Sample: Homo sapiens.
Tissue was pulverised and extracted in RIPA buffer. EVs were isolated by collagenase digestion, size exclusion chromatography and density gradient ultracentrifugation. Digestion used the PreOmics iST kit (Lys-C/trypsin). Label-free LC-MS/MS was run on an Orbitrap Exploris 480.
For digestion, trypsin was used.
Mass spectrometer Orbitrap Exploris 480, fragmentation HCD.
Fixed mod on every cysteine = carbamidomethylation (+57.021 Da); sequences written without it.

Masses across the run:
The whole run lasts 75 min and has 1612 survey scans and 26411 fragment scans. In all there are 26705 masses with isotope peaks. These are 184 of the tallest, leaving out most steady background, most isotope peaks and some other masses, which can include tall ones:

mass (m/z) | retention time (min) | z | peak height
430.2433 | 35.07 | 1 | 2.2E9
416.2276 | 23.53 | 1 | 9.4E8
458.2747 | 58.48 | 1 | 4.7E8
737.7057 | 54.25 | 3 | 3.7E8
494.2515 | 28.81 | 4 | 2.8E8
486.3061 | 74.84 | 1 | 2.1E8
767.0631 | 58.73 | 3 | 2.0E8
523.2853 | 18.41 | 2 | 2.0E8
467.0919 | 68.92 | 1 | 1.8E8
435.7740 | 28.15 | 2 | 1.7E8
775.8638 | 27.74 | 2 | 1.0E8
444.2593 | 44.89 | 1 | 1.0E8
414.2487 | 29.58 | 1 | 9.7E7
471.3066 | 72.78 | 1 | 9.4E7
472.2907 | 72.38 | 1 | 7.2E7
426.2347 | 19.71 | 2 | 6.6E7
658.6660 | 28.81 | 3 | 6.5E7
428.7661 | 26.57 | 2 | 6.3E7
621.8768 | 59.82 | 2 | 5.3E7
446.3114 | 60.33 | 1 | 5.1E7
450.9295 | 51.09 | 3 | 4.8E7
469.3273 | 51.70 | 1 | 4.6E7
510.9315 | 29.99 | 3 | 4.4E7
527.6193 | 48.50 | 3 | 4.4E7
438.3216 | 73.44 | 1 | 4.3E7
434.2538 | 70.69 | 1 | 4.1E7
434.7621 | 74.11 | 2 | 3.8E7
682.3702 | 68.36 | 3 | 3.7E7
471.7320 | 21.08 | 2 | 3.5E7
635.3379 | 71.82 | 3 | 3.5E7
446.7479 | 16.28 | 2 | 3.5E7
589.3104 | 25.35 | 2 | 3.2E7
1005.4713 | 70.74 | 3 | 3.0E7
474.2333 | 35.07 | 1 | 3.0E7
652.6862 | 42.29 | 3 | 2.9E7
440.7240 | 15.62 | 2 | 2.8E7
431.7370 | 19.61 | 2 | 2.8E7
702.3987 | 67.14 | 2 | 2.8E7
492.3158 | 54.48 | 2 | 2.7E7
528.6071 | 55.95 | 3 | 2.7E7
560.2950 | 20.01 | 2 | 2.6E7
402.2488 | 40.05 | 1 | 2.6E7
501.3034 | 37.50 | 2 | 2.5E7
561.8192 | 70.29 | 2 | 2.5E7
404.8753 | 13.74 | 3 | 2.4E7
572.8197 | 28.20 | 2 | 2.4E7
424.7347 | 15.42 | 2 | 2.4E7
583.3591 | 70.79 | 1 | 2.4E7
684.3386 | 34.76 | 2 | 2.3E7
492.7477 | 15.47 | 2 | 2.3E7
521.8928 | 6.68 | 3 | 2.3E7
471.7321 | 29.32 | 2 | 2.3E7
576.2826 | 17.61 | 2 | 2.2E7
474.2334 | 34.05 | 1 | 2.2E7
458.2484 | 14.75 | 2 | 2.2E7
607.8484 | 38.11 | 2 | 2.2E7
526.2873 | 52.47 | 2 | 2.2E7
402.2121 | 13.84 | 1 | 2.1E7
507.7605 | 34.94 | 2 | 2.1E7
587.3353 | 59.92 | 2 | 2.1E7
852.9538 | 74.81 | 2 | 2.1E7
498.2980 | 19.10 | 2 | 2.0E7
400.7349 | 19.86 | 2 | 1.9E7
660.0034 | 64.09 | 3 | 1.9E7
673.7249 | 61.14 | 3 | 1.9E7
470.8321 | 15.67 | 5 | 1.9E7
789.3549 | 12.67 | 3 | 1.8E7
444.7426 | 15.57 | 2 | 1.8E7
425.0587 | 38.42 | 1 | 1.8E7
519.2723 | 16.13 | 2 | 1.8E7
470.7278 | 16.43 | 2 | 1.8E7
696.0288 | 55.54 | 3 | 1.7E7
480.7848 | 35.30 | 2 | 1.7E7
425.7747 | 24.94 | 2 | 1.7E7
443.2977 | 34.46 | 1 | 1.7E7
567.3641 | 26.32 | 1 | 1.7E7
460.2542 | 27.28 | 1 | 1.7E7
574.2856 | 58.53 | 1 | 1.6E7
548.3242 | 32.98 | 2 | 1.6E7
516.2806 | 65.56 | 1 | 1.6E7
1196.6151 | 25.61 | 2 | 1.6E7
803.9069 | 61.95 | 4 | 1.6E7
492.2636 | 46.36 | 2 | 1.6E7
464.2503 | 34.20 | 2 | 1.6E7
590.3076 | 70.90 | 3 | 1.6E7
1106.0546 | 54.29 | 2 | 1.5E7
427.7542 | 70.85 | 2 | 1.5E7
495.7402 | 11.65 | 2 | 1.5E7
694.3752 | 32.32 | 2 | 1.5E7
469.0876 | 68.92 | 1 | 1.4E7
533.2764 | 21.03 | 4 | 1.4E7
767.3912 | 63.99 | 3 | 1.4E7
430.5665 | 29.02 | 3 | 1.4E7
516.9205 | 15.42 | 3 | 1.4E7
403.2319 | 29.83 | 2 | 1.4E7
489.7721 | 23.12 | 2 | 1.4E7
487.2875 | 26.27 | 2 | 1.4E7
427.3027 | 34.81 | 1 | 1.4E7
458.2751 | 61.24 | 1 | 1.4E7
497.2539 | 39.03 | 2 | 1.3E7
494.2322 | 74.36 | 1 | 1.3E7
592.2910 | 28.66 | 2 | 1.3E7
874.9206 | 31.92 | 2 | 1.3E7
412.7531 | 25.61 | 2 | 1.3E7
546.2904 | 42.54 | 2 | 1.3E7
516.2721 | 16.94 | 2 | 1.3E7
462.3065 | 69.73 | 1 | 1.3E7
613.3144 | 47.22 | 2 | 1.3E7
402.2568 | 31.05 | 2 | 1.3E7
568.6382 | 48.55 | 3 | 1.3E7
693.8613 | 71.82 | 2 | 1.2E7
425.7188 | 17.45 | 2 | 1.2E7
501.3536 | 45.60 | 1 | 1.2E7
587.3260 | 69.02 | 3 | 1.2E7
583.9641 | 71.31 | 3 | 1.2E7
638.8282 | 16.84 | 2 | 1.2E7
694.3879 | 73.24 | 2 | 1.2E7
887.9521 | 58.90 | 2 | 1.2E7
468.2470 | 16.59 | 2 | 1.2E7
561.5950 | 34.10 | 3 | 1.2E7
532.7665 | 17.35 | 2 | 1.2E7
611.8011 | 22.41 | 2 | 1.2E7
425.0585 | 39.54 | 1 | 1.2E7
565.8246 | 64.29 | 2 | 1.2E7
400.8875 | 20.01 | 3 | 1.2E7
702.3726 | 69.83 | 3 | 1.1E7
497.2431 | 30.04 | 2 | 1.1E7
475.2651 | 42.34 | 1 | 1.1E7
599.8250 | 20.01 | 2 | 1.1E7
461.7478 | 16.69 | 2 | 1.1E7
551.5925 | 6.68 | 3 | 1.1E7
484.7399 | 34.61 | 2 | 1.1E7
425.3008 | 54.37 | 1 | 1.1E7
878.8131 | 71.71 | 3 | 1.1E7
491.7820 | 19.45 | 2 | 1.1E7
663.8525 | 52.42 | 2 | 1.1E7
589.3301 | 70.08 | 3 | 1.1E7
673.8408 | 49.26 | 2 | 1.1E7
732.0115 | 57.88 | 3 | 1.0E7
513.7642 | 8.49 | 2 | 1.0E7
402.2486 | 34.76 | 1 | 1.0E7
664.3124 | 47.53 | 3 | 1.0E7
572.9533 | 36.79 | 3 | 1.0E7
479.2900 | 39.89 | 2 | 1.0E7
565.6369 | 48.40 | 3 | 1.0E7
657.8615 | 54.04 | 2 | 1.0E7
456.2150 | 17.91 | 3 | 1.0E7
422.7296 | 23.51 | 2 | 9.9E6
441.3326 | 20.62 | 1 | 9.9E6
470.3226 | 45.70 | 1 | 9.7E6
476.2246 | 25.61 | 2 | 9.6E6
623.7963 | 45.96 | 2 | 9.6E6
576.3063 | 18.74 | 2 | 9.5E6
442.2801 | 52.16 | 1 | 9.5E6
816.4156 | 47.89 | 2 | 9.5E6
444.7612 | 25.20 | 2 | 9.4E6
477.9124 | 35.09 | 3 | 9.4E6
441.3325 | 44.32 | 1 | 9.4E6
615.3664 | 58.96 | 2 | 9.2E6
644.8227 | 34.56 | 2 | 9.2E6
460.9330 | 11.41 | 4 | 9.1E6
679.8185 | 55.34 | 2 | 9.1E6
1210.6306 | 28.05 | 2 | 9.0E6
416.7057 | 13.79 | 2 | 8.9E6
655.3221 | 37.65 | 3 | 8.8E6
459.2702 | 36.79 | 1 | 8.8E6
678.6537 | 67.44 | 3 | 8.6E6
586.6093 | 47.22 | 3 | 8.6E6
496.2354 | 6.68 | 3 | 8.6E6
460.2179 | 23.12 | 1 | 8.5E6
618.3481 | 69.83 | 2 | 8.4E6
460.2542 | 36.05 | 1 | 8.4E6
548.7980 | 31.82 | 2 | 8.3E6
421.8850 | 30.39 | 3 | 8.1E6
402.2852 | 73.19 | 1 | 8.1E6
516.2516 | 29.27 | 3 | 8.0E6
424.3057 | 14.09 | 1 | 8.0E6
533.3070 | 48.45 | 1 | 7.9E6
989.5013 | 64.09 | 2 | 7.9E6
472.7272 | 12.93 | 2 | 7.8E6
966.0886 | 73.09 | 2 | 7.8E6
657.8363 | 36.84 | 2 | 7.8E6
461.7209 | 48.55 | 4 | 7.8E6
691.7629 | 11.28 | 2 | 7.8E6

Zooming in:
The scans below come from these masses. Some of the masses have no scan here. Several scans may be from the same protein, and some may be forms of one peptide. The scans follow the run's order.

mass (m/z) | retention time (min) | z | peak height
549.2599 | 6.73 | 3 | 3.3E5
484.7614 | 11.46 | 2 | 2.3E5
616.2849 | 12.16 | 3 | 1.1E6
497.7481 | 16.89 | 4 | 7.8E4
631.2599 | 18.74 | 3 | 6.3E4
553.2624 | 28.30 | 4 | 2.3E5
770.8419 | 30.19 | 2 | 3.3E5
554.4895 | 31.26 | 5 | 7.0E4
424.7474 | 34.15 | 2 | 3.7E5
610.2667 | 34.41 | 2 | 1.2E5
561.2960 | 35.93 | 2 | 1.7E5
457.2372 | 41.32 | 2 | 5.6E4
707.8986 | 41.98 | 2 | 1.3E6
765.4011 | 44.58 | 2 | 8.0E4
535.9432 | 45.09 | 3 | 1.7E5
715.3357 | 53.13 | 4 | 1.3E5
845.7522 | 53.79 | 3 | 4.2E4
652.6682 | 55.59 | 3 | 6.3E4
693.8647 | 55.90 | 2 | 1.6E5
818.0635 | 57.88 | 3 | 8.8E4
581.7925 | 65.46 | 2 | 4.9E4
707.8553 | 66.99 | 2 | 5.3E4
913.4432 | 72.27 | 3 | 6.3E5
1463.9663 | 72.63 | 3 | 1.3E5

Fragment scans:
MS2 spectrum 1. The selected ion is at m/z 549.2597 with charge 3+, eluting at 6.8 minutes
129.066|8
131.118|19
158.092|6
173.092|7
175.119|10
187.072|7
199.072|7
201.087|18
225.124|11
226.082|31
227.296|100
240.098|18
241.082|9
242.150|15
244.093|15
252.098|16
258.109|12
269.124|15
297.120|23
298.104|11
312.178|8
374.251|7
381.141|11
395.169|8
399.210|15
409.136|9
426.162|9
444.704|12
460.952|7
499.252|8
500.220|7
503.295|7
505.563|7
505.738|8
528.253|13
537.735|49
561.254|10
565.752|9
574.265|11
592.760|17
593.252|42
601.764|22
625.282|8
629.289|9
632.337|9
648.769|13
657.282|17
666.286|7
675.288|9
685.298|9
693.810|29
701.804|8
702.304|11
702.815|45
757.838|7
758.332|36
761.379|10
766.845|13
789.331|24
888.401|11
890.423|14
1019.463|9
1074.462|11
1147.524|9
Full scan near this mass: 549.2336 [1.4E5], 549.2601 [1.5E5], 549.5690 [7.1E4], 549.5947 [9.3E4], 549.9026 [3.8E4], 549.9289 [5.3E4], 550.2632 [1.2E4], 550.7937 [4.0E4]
Peptide matches:
* LQEQQEEEEEARK	confident
Protein: Myosin-10 (MYH10, P35580)
Fragment assignments: y3 374.25, y4 503.30, y5 632.34, y6 761.38, y7 890.42, y8 1019.46, y9 1147.52, y9++ 574.27, y11++ 702.82, y12++ 766.85, b2 242.15, b4 499.25, y9-NH3++ 565.75, y10-H2O++ 629.29, y11-H2O++ 693.81, y12-H2O++ 757.84, y12-NH3++ 758.33, b2-NH3 225.12

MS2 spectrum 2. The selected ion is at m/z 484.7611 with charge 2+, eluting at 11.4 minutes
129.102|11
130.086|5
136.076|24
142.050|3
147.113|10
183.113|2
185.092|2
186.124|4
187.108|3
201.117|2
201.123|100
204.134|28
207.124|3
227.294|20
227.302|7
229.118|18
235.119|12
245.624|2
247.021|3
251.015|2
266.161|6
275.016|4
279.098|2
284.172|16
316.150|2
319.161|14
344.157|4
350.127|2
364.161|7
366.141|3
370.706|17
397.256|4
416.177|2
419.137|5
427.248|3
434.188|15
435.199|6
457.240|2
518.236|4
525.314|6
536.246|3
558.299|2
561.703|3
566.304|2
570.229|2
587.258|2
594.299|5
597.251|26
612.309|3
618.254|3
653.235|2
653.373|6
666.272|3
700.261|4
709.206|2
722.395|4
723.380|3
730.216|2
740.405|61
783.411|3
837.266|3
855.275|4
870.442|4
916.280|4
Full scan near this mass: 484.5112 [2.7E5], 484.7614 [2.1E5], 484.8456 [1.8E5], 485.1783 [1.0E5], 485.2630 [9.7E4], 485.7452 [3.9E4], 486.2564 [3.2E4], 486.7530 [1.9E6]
Peptide matches:
* DISQQIHK	confident
Protein: Anoctamin-1 (ANO1, Q5XXA6)
Fragment assignments: y1 147.11, y2 284.17, y3 397.26, y4 525.31, y5 653.37, y6 740.41, y6++ 370.71, y7++ 427.25, b2 229.12, b3 316.15, y1-H2O 129.10, y1-NH3 130.09, y2-H2O 266.16, y6-H2O 722.40, y6-NH3 723.38, a2 201.12, int. SQQ 344.16, int. ISQQ 457.24

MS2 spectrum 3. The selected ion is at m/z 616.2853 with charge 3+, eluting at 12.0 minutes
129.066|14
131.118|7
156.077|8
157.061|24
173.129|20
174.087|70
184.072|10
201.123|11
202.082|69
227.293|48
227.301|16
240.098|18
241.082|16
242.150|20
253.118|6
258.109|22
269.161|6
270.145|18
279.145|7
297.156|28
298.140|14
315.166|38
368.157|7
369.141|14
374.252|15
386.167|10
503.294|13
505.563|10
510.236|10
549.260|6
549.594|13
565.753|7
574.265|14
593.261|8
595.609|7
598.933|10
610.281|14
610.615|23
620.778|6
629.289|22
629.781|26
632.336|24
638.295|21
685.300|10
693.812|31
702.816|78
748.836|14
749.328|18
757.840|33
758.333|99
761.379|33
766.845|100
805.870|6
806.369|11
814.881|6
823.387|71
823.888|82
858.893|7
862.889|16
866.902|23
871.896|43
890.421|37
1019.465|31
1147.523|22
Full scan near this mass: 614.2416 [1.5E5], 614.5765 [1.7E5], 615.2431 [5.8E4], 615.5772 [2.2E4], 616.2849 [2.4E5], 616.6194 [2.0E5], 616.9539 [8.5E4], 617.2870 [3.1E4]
Compared with scan 1, the neutral mass is about 201.08 Da heavier. Shared peaks include that scan's y5, y6, y7, y8, y9, y9++, y11++ and y12++.
Peptide matches:
* NSLQEQQEEEEEARK	confident
Protein: Myosin-10 (MYH10, P35580)
Fragment assignments: y3 374.25, y4 503.29, y5 632.34, y6 761.38, y7 890.42, y8 1019.47, y8++ 510.24, y9 1147.52, y9++ 574.27, y10++ 638.30, y11++ 702.82, y12++ 766.85, y13++ 823.39, y13+++ 549.26, y14++ 866.90, b2 202.08, b3 315.17, y9-NH3++ 565.75, y10-H2O++ 629.29, y10-NH3++ 629.78, y11-H2O++ 693.81, y12-H2O++ 757.84, y12-NH3++ 758.33, y13-NH3++ 814.88, b2-H2O 184.07, b3-H2O 297.16, b3-NH3 298.14, a2 174.09, prec-H2O+++ 610.28, prec-NH3+++ 610.62, int. SL-CO 173.13, int. SL 201.12, int. QE-H2O 240.10, int. LQ 242.15, int. QE 258.11, int. QEQ-H2O 368.16, int. QEQ 386.17, y13++ isotope 823.89

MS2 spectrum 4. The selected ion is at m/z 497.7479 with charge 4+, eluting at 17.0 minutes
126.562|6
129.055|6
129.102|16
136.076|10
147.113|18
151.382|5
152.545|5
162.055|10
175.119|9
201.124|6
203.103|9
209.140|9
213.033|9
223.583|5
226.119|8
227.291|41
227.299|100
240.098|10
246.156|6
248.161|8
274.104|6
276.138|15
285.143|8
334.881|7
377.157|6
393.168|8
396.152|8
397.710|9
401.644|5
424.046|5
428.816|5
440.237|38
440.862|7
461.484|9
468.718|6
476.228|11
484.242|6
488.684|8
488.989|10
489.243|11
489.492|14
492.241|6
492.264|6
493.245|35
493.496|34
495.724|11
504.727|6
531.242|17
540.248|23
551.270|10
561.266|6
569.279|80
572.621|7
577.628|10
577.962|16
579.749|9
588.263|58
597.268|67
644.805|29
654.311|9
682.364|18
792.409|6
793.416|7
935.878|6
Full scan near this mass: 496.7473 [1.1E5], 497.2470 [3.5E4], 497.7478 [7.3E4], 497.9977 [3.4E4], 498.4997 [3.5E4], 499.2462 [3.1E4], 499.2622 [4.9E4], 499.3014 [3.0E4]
Peptide matches:
* EQHEQREAANLLEGHAR	confident
Protein: Golgi integral membrane protein 4 (GOLIM4, O00461)
Fragment assignments: y1 175.12, y2 246.16, y4 440.24, y5 569.28, y5++ 285.14, y6 682.36, y15+++ 577.63, b8++ 504.73, b9++ 540.25, b10++ 597.27, y5-H2O 551.27, y5-H2O++ 276.14, b2-H2O 240.10, b3-H2O 377.16, b8-H2O++ 495.72, b9-H2O++ 531.24, b10-H2O++ 588.26, b11-H2O++ 644.81, prec-H2O++++ 493.25, prec-NH3++++ 493.50, y15+++ isotope 577.96

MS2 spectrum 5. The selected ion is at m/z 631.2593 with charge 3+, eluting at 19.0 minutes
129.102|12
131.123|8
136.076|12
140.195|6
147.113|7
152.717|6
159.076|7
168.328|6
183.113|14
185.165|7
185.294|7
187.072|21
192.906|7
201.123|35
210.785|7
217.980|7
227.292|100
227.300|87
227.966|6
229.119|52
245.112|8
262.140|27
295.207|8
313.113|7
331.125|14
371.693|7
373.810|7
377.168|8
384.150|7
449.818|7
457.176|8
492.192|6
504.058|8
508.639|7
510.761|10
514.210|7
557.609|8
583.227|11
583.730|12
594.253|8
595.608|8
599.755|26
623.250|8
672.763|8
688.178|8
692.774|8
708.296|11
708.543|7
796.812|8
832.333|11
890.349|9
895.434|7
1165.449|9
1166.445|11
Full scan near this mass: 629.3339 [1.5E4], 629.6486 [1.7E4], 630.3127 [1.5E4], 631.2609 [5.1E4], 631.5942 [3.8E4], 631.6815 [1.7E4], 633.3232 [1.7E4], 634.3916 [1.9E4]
Peptide matches:
* LDAGSGEPPM(ox)DYHEDDK	likely
* LDAGSGEPP(ox)MDYHEDDK	unlikely
The doubt is over which residue is modified.
Protein: Anoctamin-1 (ANO1, Q5XXA6)
Fragment assignments, assuming the first: y1 147.11, y2 262.14, y3 377.17, y9 1165.45, y9++ 583.23, y14++ 796.81, y15++ 832.33, b2 229.12, y1-H2O 129.10, y2-NH3 245.11, a2 201.12, int. DAGS 331.13, int. PPM(ox)D 457.18, imm. Y 136.08, y9++ isotope 583.73, y9 isotope 1166.45

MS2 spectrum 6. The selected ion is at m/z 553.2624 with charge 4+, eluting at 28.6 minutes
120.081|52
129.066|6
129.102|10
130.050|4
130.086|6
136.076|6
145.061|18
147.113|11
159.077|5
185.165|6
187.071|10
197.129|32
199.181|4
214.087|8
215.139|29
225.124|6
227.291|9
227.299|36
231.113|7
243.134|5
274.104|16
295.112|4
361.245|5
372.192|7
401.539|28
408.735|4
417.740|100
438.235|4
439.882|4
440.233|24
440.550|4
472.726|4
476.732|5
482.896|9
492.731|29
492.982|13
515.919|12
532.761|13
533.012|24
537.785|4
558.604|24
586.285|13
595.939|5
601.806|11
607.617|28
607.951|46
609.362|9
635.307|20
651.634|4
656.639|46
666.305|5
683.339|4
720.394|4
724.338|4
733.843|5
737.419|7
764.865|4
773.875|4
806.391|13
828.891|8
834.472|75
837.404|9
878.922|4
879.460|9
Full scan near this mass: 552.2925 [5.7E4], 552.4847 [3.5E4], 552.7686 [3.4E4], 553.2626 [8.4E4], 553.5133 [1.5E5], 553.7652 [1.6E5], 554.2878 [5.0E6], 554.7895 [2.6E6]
Peptide matches:
* EIFM(ox)QVEDERRHADQYK	confident
Protein: Myosin-10 (MYH10, P35580)
Fragment assignments: y1 147.11, y3 438.24, y9++ 601.81, y9+++ 401.54, y10+++ 439.88, y11+++ 482.90, y12+++ 515.92, y13++ 837.40, y13+++ 558.60, y14+++ 607.62, y15+++ 656.64, y15++++ 492.73, b2 243.13, y1-H2O 129.10, y1-NH3 130.09, y12-NH3++ 764.87, y13-NH3++ 828.89, b2-H2O 225.12, b3-H2O 372.19, a2 215.14, imm. F 120.08, imm. Y 136.08, y15++++ isotope 492.98, y14+++ isotope 607.95

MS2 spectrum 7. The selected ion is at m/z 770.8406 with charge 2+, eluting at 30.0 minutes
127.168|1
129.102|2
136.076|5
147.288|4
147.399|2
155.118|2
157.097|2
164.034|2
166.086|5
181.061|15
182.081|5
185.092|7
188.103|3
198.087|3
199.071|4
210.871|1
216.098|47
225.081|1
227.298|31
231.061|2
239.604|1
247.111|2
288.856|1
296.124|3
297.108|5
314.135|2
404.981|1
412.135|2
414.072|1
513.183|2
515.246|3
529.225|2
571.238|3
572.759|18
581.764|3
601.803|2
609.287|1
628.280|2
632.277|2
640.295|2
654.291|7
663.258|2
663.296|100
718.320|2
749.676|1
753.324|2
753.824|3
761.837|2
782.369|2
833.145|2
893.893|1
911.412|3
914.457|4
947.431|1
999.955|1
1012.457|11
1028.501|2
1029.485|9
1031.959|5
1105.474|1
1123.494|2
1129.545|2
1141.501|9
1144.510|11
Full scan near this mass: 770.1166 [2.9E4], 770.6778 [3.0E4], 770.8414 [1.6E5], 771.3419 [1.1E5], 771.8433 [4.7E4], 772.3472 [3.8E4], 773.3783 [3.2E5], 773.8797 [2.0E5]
Peptide matches:
* SQPSETERLTDDY	confident
Protein: Integrin alpha-3 (ITGA3, P26006)
Fragment assignments: y1 182.08, y2 297.11, y3 412.14, y4 513.18, y6 782.37, y7 911.41, y8 1012.46, y9 1141.50, y11++ 663.30, b2 216.10, b5 529.23, b9 1028.50, b10 1129.55, y9-H2O 1123.49, y11-H2O++ 654.29, y12-H2O++ 718.32, b2-H2O 198.09, b2-NH3 199.07, b3-NH3 296.12, a2 188.10, prec-H2O++ 761.84, int. PS-CO 157.10, int. PS 185.09, int. DD 231.06, int. PSE 314.14, imm. Y 136.08

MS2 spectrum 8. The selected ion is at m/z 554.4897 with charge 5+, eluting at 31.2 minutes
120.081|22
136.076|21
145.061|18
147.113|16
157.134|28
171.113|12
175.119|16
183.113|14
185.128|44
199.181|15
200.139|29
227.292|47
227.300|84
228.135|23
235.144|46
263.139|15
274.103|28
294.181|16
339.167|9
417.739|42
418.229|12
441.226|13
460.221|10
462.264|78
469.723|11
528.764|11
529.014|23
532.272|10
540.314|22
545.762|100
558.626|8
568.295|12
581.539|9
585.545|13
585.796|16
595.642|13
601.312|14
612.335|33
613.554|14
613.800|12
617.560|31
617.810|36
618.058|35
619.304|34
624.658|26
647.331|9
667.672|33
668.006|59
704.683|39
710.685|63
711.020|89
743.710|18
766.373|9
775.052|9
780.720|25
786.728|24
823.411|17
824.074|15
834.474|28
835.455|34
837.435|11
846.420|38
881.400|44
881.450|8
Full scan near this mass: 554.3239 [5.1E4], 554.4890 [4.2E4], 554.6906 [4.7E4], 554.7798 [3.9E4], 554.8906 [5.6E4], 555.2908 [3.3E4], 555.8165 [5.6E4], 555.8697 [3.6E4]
Peptide matches:
* LAVQQVEEAQQLREHQEALHQQR	probable
Protein: Golgi integral membrane protein 4 (GOLIM4, O00461)
Fragment assignments: y1 175.12, y4 568.30, y15+++ 624.66, y16+++ 667.67, y17+++ 710.69, y18+++ 743.71, b2 185.13, b5 540.31, a2 157.13, y16+++ isotope 668.01, y17+++ isotope 711.02

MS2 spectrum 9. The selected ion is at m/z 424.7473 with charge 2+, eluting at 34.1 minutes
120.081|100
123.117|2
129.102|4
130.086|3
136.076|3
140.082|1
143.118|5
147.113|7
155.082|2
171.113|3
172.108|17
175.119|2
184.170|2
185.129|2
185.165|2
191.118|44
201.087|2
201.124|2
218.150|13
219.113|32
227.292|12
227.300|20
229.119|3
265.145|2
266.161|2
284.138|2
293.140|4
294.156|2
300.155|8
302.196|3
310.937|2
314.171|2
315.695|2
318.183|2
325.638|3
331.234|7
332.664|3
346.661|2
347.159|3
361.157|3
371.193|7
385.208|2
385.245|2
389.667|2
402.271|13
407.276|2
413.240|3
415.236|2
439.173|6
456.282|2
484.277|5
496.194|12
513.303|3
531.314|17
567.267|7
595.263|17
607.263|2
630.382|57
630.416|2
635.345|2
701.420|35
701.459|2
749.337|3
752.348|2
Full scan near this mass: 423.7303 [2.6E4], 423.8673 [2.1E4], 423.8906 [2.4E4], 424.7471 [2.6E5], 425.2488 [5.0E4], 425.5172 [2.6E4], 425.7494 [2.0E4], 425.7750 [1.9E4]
Peptide matches:
* FAVEALAK	confident
Protein: Myosin-10 (MYH10, P35580) (or a close relative)
Fragment assignments: y1 147.11, y2 218.15, y3 331.23, y4 402.27, y5 531.31, y5++ 266.16, y6 630.38, y6++ 315.70, y7 701.42, b2 219.11, b3 318.18, y1-H2O 129.10, y1-NH3 130.09, y2-NH3 201.12, y4-NH3 385.25, y5-H2O 513.30, a2 191.12, int. AV-CO 143.12, int. AV 171.11, int. AL 185.13, int. EA 201.09, int. VE 229.12, int. AVE 300.16, int. EAL 314.17, int. AVEA 371.19, int. EALA 385.21, int. VEAL 413.24, imm. F 120.08

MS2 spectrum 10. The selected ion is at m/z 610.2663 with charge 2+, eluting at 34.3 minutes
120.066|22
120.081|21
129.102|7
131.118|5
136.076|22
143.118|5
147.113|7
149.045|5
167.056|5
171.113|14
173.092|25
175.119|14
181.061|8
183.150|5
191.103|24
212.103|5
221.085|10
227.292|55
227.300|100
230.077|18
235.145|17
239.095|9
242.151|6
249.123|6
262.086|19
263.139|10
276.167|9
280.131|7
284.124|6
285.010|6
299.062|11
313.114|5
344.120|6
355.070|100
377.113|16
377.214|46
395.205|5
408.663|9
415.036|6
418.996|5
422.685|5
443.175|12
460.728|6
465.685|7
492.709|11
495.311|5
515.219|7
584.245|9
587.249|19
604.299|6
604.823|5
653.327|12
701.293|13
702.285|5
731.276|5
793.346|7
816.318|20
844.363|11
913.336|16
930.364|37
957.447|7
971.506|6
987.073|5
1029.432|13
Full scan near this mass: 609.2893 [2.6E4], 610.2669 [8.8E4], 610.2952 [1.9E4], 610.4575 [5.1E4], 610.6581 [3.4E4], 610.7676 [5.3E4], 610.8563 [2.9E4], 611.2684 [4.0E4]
Peptide matches:
* NM(ox)DPLNDNVAT	confident
Protein: Myosin-10 (MYH10, P35580)
Fragment assignments: y1 120.07, y2 191.10, b2 262.09, b3 377.11, b5 587.25, b6 701.29, b7 816.32, b8 930.36, b9 1029.43, y2-H2O 173.09, b3-CH4SO 313.11, b8-NH3 913.34, int. NDN 344.12, int. PLNDNV 653.33

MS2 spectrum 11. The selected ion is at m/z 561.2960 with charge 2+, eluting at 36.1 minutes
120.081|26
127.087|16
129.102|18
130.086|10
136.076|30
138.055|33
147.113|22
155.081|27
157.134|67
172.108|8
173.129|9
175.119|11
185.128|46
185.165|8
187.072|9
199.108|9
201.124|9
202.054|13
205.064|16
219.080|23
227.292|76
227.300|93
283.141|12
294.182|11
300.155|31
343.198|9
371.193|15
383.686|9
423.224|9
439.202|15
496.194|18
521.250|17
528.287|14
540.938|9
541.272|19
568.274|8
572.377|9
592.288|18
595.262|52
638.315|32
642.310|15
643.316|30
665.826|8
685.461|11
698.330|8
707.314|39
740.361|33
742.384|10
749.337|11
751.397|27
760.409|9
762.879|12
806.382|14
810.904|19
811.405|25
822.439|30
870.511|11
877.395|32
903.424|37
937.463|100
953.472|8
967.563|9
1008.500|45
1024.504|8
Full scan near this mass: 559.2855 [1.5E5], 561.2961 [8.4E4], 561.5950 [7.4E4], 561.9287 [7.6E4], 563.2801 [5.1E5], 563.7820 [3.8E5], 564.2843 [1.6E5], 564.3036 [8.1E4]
Peptide matches:
* LADAINTEFK	confident
Protein: Vimentin (VIM, P08670)
Fragment assignments: y1 147.11, y2 294.18, y3 423.22, y5 638.32, y6 751.40, y7 822.44, y8 937.46, y9 1008.50, b2 185.13, b3 300.16, b4 371.19, y1-H2O 129.10, y1-NH3 130.09, a2 157.13, a4 343.20, imm. F 120.08

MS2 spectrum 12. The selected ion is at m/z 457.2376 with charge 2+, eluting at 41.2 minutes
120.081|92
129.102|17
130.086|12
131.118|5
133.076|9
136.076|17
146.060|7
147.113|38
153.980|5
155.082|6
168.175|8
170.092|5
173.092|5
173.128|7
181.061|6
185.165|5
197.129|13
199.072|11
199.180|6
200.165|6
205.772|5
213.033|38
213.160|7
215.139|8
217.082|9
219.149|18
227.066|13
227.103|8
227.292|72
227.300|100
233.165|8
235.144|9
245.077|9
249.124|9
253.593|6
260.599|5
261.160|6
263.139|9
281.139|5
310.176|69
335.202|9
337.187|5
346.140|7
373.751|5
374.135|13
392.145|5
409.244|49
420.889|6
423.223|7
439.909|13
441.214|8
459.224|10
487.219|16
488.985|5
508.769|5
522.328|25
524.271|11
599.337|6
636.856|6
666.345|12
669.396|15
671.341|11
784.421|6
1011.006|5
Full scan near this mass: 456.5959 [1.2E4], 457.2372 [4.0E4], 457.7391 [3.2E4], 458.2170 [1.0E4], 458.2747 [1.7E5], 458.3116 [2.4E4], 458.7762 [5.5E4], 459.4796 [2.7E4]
Peptide matches:
* EDFLVYK	confident
Protein: Golgi integral membrane protein 4 (GOLIM4, O00461)
Fragment assignments: y1 147.11, y2 310.18, y3 409.24, y4 522.33, y5 669.40, y5++ 335.20, y6 784.42, b2 245.08, b3 392.15, y1-H2O 129.10, y1-NH3 130.09, b2-H2O 227.07, b3-H2O 374.14, b4-H2O 487.22, a2 217.08, int. LV-CO 185.17, int. LV 213.16, int. FL-CO 233.17, int. VY-CO 235.14, int. FL 261.16, int. VY 263.14, imm. F 120.08, imm. Y 136.08

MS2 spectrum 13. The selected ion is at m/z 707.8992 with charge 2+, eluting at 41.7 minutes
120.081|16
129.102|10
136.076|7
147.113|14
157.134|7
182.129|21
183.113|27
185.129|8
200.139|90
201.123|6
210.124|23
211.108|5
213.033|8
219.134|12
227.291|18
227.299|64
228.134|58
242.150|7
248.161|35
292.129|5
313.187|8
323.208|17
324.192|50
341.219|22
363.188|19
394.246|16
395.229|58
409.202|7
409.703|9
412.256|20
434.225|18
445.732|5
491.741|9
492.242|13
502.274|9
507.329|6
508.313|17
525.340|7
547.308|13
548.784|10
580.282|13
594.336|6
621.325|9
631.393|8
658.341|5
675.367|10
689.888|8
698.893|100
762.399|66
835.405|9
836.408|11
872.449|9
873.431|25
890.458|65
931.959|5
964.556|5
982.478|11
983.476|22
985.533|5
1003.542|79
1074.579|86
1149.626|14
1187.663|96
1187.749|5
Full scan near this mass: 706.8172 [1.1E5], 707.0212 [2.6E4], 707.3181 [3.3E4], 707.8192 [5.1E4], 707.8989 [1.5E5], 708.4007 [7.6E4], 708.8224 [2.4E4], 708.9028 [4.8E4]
Peptide matches:
* QVLALQSQLADTK	confident
Protein: Myosin-10 (MYH10, P35580)
Fragment assignments: y1 147.11, y2 248.16, y3 363.19, y4 434.23, y5 547.31, y6 675.37, y7 762.40, y8 890.46, y8++ 445.73, y9 1003.54, y9++ 502.27, y10 1074.58, y11 1187.66, y11++ 594.34, b2 228.13, b3 341.22, b4 412.26, b5 525.34, y1-H2O 129.10, y6-NH3 658.34, y8-H2O 872.45, y8-NH3 873.43, y9-H2O 985.53, b2-H2O 210.12, b2-NH3 211.11, b3-H2O 323.21, b3-NH3 324.19, b4-H2O 394.25, b4-NH3 395.23, b5-H2O 507.33, b5-NH3 508.31, b11-H2O 1149.63, a2 200.14, prec-H2O++ 698.89, int. LA-CO 157.13, int. LA 185.13, int. LQ 242.15, int. ALQ 313.19

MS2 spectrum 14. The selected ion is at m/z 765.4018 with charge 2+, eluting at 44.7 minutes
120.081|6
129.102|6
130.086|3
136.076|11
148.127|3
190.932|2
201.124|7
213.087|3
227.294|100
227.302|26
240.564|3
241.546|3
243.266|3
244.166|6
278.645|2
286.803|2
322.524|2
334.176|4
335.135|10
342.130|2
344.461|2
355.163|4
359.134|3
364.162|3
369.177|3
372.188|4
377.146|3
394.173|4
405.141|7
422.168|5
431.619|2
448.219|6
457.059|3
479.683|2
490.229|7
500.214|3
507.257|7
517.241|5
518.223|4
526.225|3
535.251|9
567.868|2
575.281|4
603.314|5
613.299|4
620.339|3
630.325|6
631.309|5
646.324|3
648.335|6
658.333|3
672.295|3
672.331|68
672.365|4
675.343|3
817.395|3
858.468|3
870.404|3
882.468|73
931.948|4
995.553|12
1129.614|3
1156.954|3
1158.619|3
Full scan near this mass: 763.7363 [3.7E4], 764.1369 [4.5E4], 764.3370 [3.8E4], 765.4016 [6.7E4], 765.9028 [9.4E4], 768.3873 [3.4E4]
Peptide matches:
* LSNGYIPIPGQQDK	probable
Protein: Myosin-10 (MYH10, P35580)
Fragment assignments: y5 575.28, y6 672.33, y8 882.47, y9 995.55, y10 1158.62, b2 201.12, b4 372.19, b5 535.25, b6 648.34, b8 858.47, y1-H2O 129.10, y1-NH3 130.09, b4-NH3 355.16, b5-H2O 517.24, b5-NH3 518.22, b6-H2O 630.33, b6-NH3 631.31, a5 507.26, a6 620.34, int. GYI 334.18, int. NGY 335.14, int. SNGY 422.17, int. NGYI 448.22, int. PGQQD 526.23, imm. Y 136.08

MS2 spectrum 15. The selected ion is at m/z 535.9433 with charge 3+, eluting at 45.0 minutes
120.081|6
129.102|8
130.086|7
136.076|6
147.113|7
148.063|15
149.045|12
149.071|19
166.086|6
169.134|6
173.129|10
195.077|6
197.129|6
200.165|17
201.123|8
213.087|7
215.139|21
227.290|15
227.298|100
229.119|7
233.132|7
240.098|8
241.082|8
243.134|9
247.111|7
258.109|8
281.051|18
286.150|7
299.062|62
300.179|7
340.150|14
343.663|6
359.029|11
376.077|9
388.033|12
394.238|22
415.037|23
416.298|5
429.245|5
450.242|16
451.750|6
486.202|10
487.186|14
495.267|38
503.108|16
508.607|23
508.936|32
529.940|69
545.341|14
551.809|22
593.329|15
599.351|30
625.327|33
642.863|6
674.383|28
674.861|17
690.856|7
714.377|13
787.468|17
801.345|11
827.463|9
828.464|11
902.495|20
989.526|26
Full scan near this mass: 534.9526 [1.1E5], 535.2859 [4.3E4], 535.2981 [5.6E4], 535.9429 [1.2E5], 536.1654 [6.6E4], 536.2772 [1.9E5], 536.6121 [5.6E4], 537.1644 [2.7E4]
Peptide matches:
* QEVM(ox)ISDLEERLK	confident
Protein: Myosin-10 (MYH10, P35580)
Fragment assignments: y1 147.11, y3 416.30, y4 545.34, y5 674.38, y6 787.47, y6++ 394.24, y7 902.50, y7++ 451.75, y8 989.53, y8++ 495.27, y9++ 551.81, y10++ 625.33, y11++ 674.86, y11+++ 450.24, b2 258.11, y1-H2O 129.10, y1-NH3 130.09, y10-CH4SO++ 593.33, y11-CH4SO++ 642.86, b2-H2O 240.10, b2-NH3 241.08, b3-NH3 340.15, b4-H2O 486.20, b4-NH3 487.19, b7-H2O 801.35, prec-H2O+++ 529.94

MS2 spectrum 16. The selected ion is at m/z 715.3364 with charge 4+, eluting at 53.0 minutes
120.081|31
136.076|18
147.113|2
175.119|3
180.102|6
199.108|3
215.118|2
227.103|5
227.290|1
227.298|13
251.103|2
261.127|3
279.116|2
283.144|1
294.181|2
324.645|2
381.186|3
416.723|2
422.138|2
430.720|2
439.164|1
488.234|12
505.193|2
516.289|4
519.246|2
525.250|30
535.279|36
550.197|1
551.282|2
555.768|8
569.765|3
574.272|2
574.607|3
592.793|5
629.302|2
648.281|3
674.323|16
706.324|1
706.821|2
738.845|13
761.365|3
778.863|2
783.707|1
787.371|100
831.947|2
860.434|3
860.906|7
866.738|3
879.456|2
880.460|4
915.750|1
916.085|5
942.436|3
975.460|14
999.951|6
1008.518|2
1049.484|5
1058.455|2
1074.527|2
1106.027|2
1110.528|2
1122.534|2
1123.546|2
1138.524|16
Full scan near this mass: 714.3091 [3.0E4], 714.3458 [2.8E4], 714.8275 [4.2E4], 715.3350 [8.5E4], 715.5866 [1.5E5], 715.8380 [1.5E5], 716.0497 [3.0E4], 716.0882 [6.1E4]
Peptide matches:
* IM(ox)YSHLVDYFPEYDGPQRDAQAAR	confident
Protein: Guanine nucleotide-binding protein G(q) subunit alpha (GNAQ, P50148)
Fragment assignments: y1 175.12, y5 516.29, y10++ 535.28, y11++ 592.79, y12++ 674.32, y13++ 738.85, y14++ 787.37, y14+++ 525.25, y15++ 860.91, y15+++ 574.27, y16++ 942.44, y17++ 999.95, y18++ 1049.48, y19++ 1106.03, y22+++ 866.74, y23+++ 915.75, b2 261.13, b5 648.28, b5++ 324.65, b6 761.37, b6++ 381.19, b7 860.43, b7++ 430.72, b8 975.46, b8++ 488.23, b9 1138.52, b9++ 569.77, y14-NH3++ 778.86, b9-CH4SO 1074.53, a9 1110.53, int. PE-CO 199.11, int. PE 227.10, int. YS 251.10, int. PEYD 505.19, imm. F 120.08, imm. Y 136.08, y15+++ isotope 574.61, y23+++ isotope 916.09

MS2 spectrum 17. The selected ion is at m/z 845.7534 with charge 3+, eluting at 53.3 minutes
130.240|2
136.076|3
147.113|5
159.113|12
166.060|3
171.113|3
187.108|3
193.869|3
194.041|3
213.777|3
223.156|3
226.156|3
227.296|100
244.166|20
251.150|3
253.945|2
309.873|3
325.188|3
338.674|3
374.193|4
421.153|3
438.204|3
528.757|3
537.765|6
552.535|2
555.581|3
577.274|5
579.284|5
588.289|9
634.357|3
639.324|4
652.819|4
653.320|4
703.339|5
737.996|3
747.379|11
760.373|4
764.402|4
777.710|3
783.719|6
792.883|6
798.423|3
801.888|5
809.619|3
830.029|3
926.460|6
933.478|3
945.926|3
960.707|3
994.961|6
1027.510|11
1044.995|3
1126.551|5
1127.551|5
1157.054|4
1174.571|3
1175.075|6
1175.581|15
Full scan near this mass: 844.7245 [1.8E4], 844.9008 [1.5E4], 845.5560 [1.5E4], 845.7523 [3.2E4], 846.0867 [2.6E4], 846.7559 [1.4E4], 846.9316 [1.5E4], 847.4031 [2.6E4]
Peptide matches:
* SVPPSASHVAPTETFTYEW(kyn)TVPK	possible
Protein: Ceruloplasmin (CP, P00450), if the peptide is right
Fragment assignments: y1 147.11, y2 244.17, y5 634.36, y7 926.46, y8 1027.51, y9 1174.57, y13++ 801.89, y20++ 1126.55, y21++ 1175.08, y21+++ 783.72, b2 187.11, b10 933.48, y2-H2O 226.16, y9-NH3++ 579.28, y13-H2O++ 792.88, a2 159.11, int. PPSASH 577.27, imm. Y 136.08, y21++ isotope 1175.58

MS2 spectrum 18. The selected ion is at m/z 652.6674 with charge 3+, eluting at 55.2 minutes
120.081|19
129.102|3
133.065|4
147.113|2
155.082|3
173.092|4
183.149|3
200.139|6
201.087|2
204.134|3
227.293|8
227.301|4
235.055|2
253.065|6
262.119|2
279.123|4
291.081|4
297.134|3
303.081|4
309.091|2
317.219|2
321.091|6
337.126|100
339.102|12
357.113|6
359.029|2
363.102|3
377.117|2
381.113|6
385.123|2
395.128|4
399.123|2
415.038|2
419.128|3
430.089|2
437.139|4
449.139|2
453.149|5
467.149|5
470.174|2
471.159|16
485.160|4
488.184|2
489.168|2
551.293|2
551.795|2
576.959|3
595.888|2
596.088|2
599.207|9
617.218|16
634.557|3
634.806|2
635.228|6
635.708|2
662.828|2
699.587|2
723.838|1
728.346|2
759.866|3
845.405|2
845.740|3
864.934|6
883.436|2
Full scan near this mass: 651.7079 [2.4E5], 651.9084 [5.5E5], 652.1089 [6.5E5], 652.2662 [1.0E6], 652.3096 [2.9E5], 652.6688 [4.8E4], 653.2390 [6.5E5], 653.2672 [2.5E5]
Peptide matches:
* NLPIYSENIIEM(ox)YRGK	probable
Protein: Myosin-10 (MYH10, P35580)
Fragment assignments: y1 147.11, y2 204.13, y12++ 759.87, y14++ 864.93, y14+++ 576.96, y1-H2O 129.10, a2 200.14

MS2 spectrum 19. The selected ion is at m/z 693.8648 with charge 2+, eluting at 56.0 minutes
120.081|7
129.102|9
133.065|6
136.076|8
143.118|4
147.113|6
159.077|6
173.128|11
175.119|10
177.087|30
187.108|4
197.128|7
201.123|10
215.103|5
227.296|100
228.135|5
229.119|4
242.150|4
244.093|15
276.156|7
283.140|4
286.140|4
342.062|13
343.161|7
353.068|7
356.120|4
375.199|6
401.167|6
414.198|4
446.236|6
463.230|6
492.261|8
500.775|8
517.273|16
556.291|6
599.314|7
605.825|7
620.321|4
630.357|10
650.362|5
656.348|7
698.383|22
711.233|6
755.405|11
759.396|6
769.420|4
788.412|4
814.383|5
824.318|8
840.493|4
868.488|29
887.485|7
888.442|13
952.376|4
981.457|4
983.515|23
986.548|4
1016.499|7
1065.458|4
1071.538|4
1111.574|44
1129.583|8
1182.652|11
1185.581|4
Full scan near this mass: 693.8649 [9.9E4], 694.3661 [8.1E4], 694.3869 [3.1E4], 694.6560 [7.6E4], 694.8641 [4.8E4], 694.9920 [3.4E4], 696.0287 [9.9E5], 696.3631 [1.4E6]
Peptide matches:
* DVDRIVGLDQVTG	confident
Protein: Myosin-10 (MYH10, P35580)
Fragment assignments: y2 177.09, y3 276.16, y8 788.41, b2 215.10, b5 599.31, b6 698.38, b7 755.41, b8 868.49, b9 983.52, b9++ 492.26, b10 1111.57, b10++ 556.29, b11++ 605.83, b12++ 656.35, y2-H2O 159.08, a2 187.11, a8 840.49, int. GLD 286.14, int. DQV 343.16, int. GLDQ 414.20

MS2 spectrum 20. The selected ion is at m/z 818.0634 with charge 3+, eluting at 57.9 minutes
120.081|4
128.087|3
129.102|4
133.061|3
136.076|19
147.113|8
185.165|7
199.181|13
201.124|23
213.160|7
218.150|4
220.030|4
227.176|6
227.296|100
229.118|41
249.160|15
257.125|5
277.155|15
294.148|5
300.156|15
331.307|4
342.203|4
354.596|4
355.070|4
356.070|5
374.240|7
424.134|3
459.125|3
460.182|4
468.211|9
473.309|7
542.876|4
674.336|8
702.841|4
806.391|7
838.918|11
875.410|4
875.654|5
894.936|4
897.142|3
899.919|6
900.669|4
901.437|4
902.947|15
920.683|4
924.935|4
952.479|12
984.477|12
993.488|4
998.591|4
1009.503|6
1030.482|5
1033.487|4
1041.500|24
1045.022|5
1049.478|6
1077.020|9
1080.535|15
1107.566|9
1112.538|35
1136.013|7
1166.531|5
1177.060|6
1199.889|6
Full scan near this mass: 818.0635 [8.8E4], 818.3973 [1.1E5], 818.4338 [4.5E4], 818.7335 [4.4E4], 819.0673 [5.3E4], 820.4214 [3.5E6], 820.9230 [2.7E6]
Peptide matches:
* VEAANYQDTIGRLQDEIQNM(ox)K	confident
Protein: Vimentin (VIM, P08670)
Fragment assignments: y1 147.11, y2 294.15, y11++ 674.34, y14++ 838.92, y15++ 902.95, y16++ 984.48, y17++ 1041.50, y18++ 1077.02, y19++ 1112.54, y20++ 1177.06, b2 229.12, b3 300.16, y1-H2O 129.10, y16-CH4SO++ 952.48, y17-CH4SO++ 1009.50, y18-CH4SO++ 1045.02, y19-CH4SO++ 1080.54, b5-NH3 468.21, a2 201.12, int. AAN 257.13, imm. Y 136.08

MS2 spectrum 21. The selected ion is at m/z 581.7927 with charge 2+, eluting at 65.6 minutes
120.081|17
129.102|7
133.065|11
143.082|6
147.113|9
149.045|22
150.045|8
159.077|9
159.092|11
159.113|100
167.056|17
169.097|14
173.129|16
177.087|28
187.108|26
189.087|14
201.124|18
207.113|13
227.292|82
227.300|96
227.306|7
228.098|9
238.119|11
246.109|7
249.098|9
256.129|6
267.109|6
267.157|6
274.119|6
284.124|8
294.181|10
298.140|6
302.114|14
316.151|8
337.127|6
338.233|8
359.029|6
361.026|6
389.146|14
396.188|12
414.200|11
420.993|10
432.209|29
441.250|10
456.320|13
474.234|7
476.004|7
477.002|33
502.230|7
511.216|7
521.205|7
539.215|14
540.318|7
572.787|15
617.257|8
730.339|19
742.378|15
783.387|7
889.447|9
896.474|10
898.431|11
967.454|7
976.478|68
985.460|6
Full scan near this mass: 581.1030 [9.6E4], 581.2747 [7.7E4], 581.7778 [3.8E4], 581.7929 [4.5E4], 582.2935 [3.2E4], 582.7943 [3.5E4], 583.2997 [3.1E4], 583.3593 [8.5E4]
Peptide matches:
* SVSFSDVFFK	confident
Protein: NADH dehydrogenase [ubiquinone] 1 beta subcomplex subunit 3 (NDUFB3, O43676)
Fragment assignments: y1 147.11, y2 294.18, y3 441.25, y4 540.32, y6 742.38, y7 889.45, y8 976.48, b2 187.11, y1-H2O 129.10, b2-H2O 169.10, b3-H2O 256.13, a2 159.11, prec-H2O++ 572.79, imm. F 120.08

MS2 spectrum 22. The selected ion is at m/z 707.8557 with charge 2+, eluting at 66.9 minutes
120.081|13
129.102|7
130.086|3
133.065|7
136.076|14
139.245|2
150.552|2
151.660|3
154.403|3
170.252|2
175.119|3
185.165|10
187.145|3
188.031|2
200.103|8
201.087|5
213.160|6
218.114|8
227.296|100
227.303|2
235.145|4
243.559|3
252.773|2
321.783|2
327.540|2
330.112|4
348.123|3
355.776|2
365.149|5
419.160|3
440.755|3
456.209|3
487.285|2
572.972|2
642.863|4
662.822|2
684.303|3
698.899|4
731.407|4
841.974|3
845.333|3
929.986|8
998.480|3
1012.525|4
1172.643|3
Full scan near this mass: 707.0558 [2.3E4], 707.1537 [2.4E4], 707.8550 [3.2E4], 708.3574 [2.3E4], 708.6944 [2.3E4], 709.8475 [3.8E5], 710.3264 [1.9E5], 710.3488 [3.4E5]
Peptide matches:
* LVYQNIFTAM(ox)QA	likely
Protein: Guanine nucleotide-binding protein G(q) subunit alpha (GNAQ, P50148) (or a close relative), if the peptide is right
Fragment assignments: y2 218.11, y3 365.15, y6 684.30, b2 213.16, b6 731.41, y2-H2O 200.10, y2-NH3 201.09, y3-NH3 348.12, y4-NH3 419.16, a2 185.17, imm. F 120.08, imm. Y 136.08

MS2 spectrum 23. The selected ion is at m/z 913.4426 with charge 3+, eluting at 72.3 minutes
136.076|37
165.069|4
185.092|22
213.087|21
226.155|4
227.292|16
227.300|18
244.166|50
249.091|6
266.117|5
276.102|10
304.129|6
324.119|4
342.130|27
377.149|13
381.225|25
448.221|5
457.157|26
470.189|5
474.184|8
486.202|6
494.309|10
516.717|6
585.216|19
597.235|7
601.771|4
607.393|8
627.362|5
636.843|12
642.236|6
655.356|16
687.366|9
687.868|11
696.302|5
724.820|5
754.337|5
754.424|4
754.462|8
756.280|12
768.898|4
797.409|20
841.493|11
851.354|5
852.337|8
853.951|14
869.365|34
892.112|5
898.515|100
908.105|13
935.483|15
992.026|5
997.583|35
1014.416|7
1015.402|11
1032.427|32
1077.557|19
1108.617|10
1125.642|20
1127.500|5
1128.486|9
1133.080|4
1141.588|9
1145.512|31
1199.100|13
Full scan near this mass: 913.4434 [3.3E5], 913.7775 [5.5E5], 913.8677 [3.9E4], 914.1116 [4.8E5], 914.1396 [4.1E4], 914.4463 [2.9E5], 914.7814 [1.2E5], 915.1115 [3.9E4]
Peptide matches:
* DPEDQGNLYIGYTM(ox)QVGSFILHPK	probable
Protein: Integrin alpha-3 (ITGA3, P26006)
Fragment assignments: y2 244.17, y3 381.23, y4 494.31, y5 607.39, y6 754.46, y7 841.49, y8 898.52, y9 997.58, y10 1125.64, y11++ 636.84, y12++ 687.37, y13++ 768.90, y14++ 797.41, y15++ 853.95, y16++ 935.48, y17++ 992.03, y19++ 1077.56, y20++ 1141.59, y21++ 1199.10, b2 213.09, b3 342.13, b4 457.16, b5 585.22, b6 642.24, b7 756.28, b8 869.37, b9 1032.43, b10 1145.51, y2-H2O 226.16, y10-NH3 1108.62, y20-NH3++ 1133.08, b3-H2O 324.12, b8-H2O 851.35, b8-NH3 852.34, b9-H2O 1014.42, b9-NH3 1015.40, b10-H2O 1127.50, b10-NH3 1128.49, a2 185.09, prec-CH4SO+++ 892.11, int. TM(ox) 249.09, int. M(ox)Q 276.10, int. TM(ox)Q 377.15, int. GNLY 448.22, int. PEDQ 470.19, imm. Y 136.08, y12++ isotope 687.87

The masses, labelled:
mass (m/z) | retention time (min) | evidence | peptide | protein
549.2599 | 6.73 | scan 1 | LQEQQEEEEEARK | MYH10
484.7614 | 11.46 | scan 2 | DISQQIHK | ANO1
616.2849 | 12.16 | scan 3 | NSLQEQQEEEEEARK | MYH10
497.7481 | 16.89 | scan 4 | EQHEQREAANLLEGHAR | GOLIM4
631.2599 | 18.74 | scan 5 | LDAGSGEPPM(ox)DYHEDDK (site uncertain) | ANO1
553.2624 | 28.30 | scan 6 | EIFM(ox)QVEDERRHADQYK | MYH10
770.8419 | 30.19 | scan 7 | SQPSETERLTDDY | ITGA3
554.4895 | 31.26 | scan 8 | LAVQQVEEAQQLREHQEALHQQR | GOLIM4
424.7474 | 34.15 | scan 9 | FAVEALAK | MYH10 (or a close relative)
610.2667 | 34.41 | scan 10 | NM(ox)DPLNDNVAT | MYH10
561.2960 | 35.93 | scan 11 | LADAINTEFK | VIM
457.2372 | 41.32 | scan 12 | EDFLVYK | GOLIM4
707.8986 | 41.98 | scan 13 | QVLALQSQLADTK | MYH10
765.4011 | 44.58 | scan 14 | LSNGYIPIPGQQDK | MYH10
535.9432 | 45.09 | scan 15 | QEVM(ox)ISDLEERLK | MYH10
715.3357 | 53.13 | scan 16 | IM(ox)YSHLVDYFPEYDGPQRDAQAAR | GNAQ
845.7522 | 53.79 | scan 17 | SVPPSASHVAPTETFTYEW(kyn)TVPK (only a guess) | CP, if the peptide is right
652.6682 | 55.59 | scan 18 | NLPIYSENIIEM(ox)YRGK | MYH10
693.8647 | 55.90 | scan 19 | DVDRIVGLDQVTG | MYH10
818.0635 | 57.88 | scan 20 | VEAANYQDTIGRLQDEIQNM(ox)K | VIM
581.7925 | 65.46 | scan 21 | SVSFSDVFFK | NDUFB3
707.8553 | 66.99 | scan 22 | LVYQNIFTAM(ox)QA (uncertain) | GNAQ (or a close relative), if the peptide is right
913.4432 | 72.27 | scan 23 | DPEDQGNLYIGYTM(ox)QVGSFILHPK | ITGA3
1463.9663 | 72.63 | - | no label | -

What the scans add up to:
- Scans 1, 3, 6, 9, 10, 13, 14, 15, 18 and 19: 10 peptides of Myosin-10 (MYH10, P35580). These scans cover residues 130-145, 310-323, 419-426, 595-605, 621-633, 1032-1044, 1346-1360, 1365-1377 and 1853-1869 of its 1976 residues. 1 of the peptides could also come from a close relative.
- Scans 2 and 5: 2 peptides of Anoctamin-1 (ANO1, Q5XXA6). These scans cover residues 108-124 and 918-925 of its 986 residues.
- Scans 4, 8 and 12: 3 peptides of Golgi integral membrane protein 4 (GOLIM4, O00461). These scans cover residues 87-93, 374-390 and 416-438 of its 696 residues.
- Scans 7 and 23: 2 peptides of Integrin alpha-3 (ITGA3, P26006). These scans cover residues 241-264 and 1039-1051 of its 1051 residues.
- Scans 11 and 20: 2 peptides of Vimentin (VIM, P08670). These scans cover residues 88-97 and 353-373 of its 466 residues.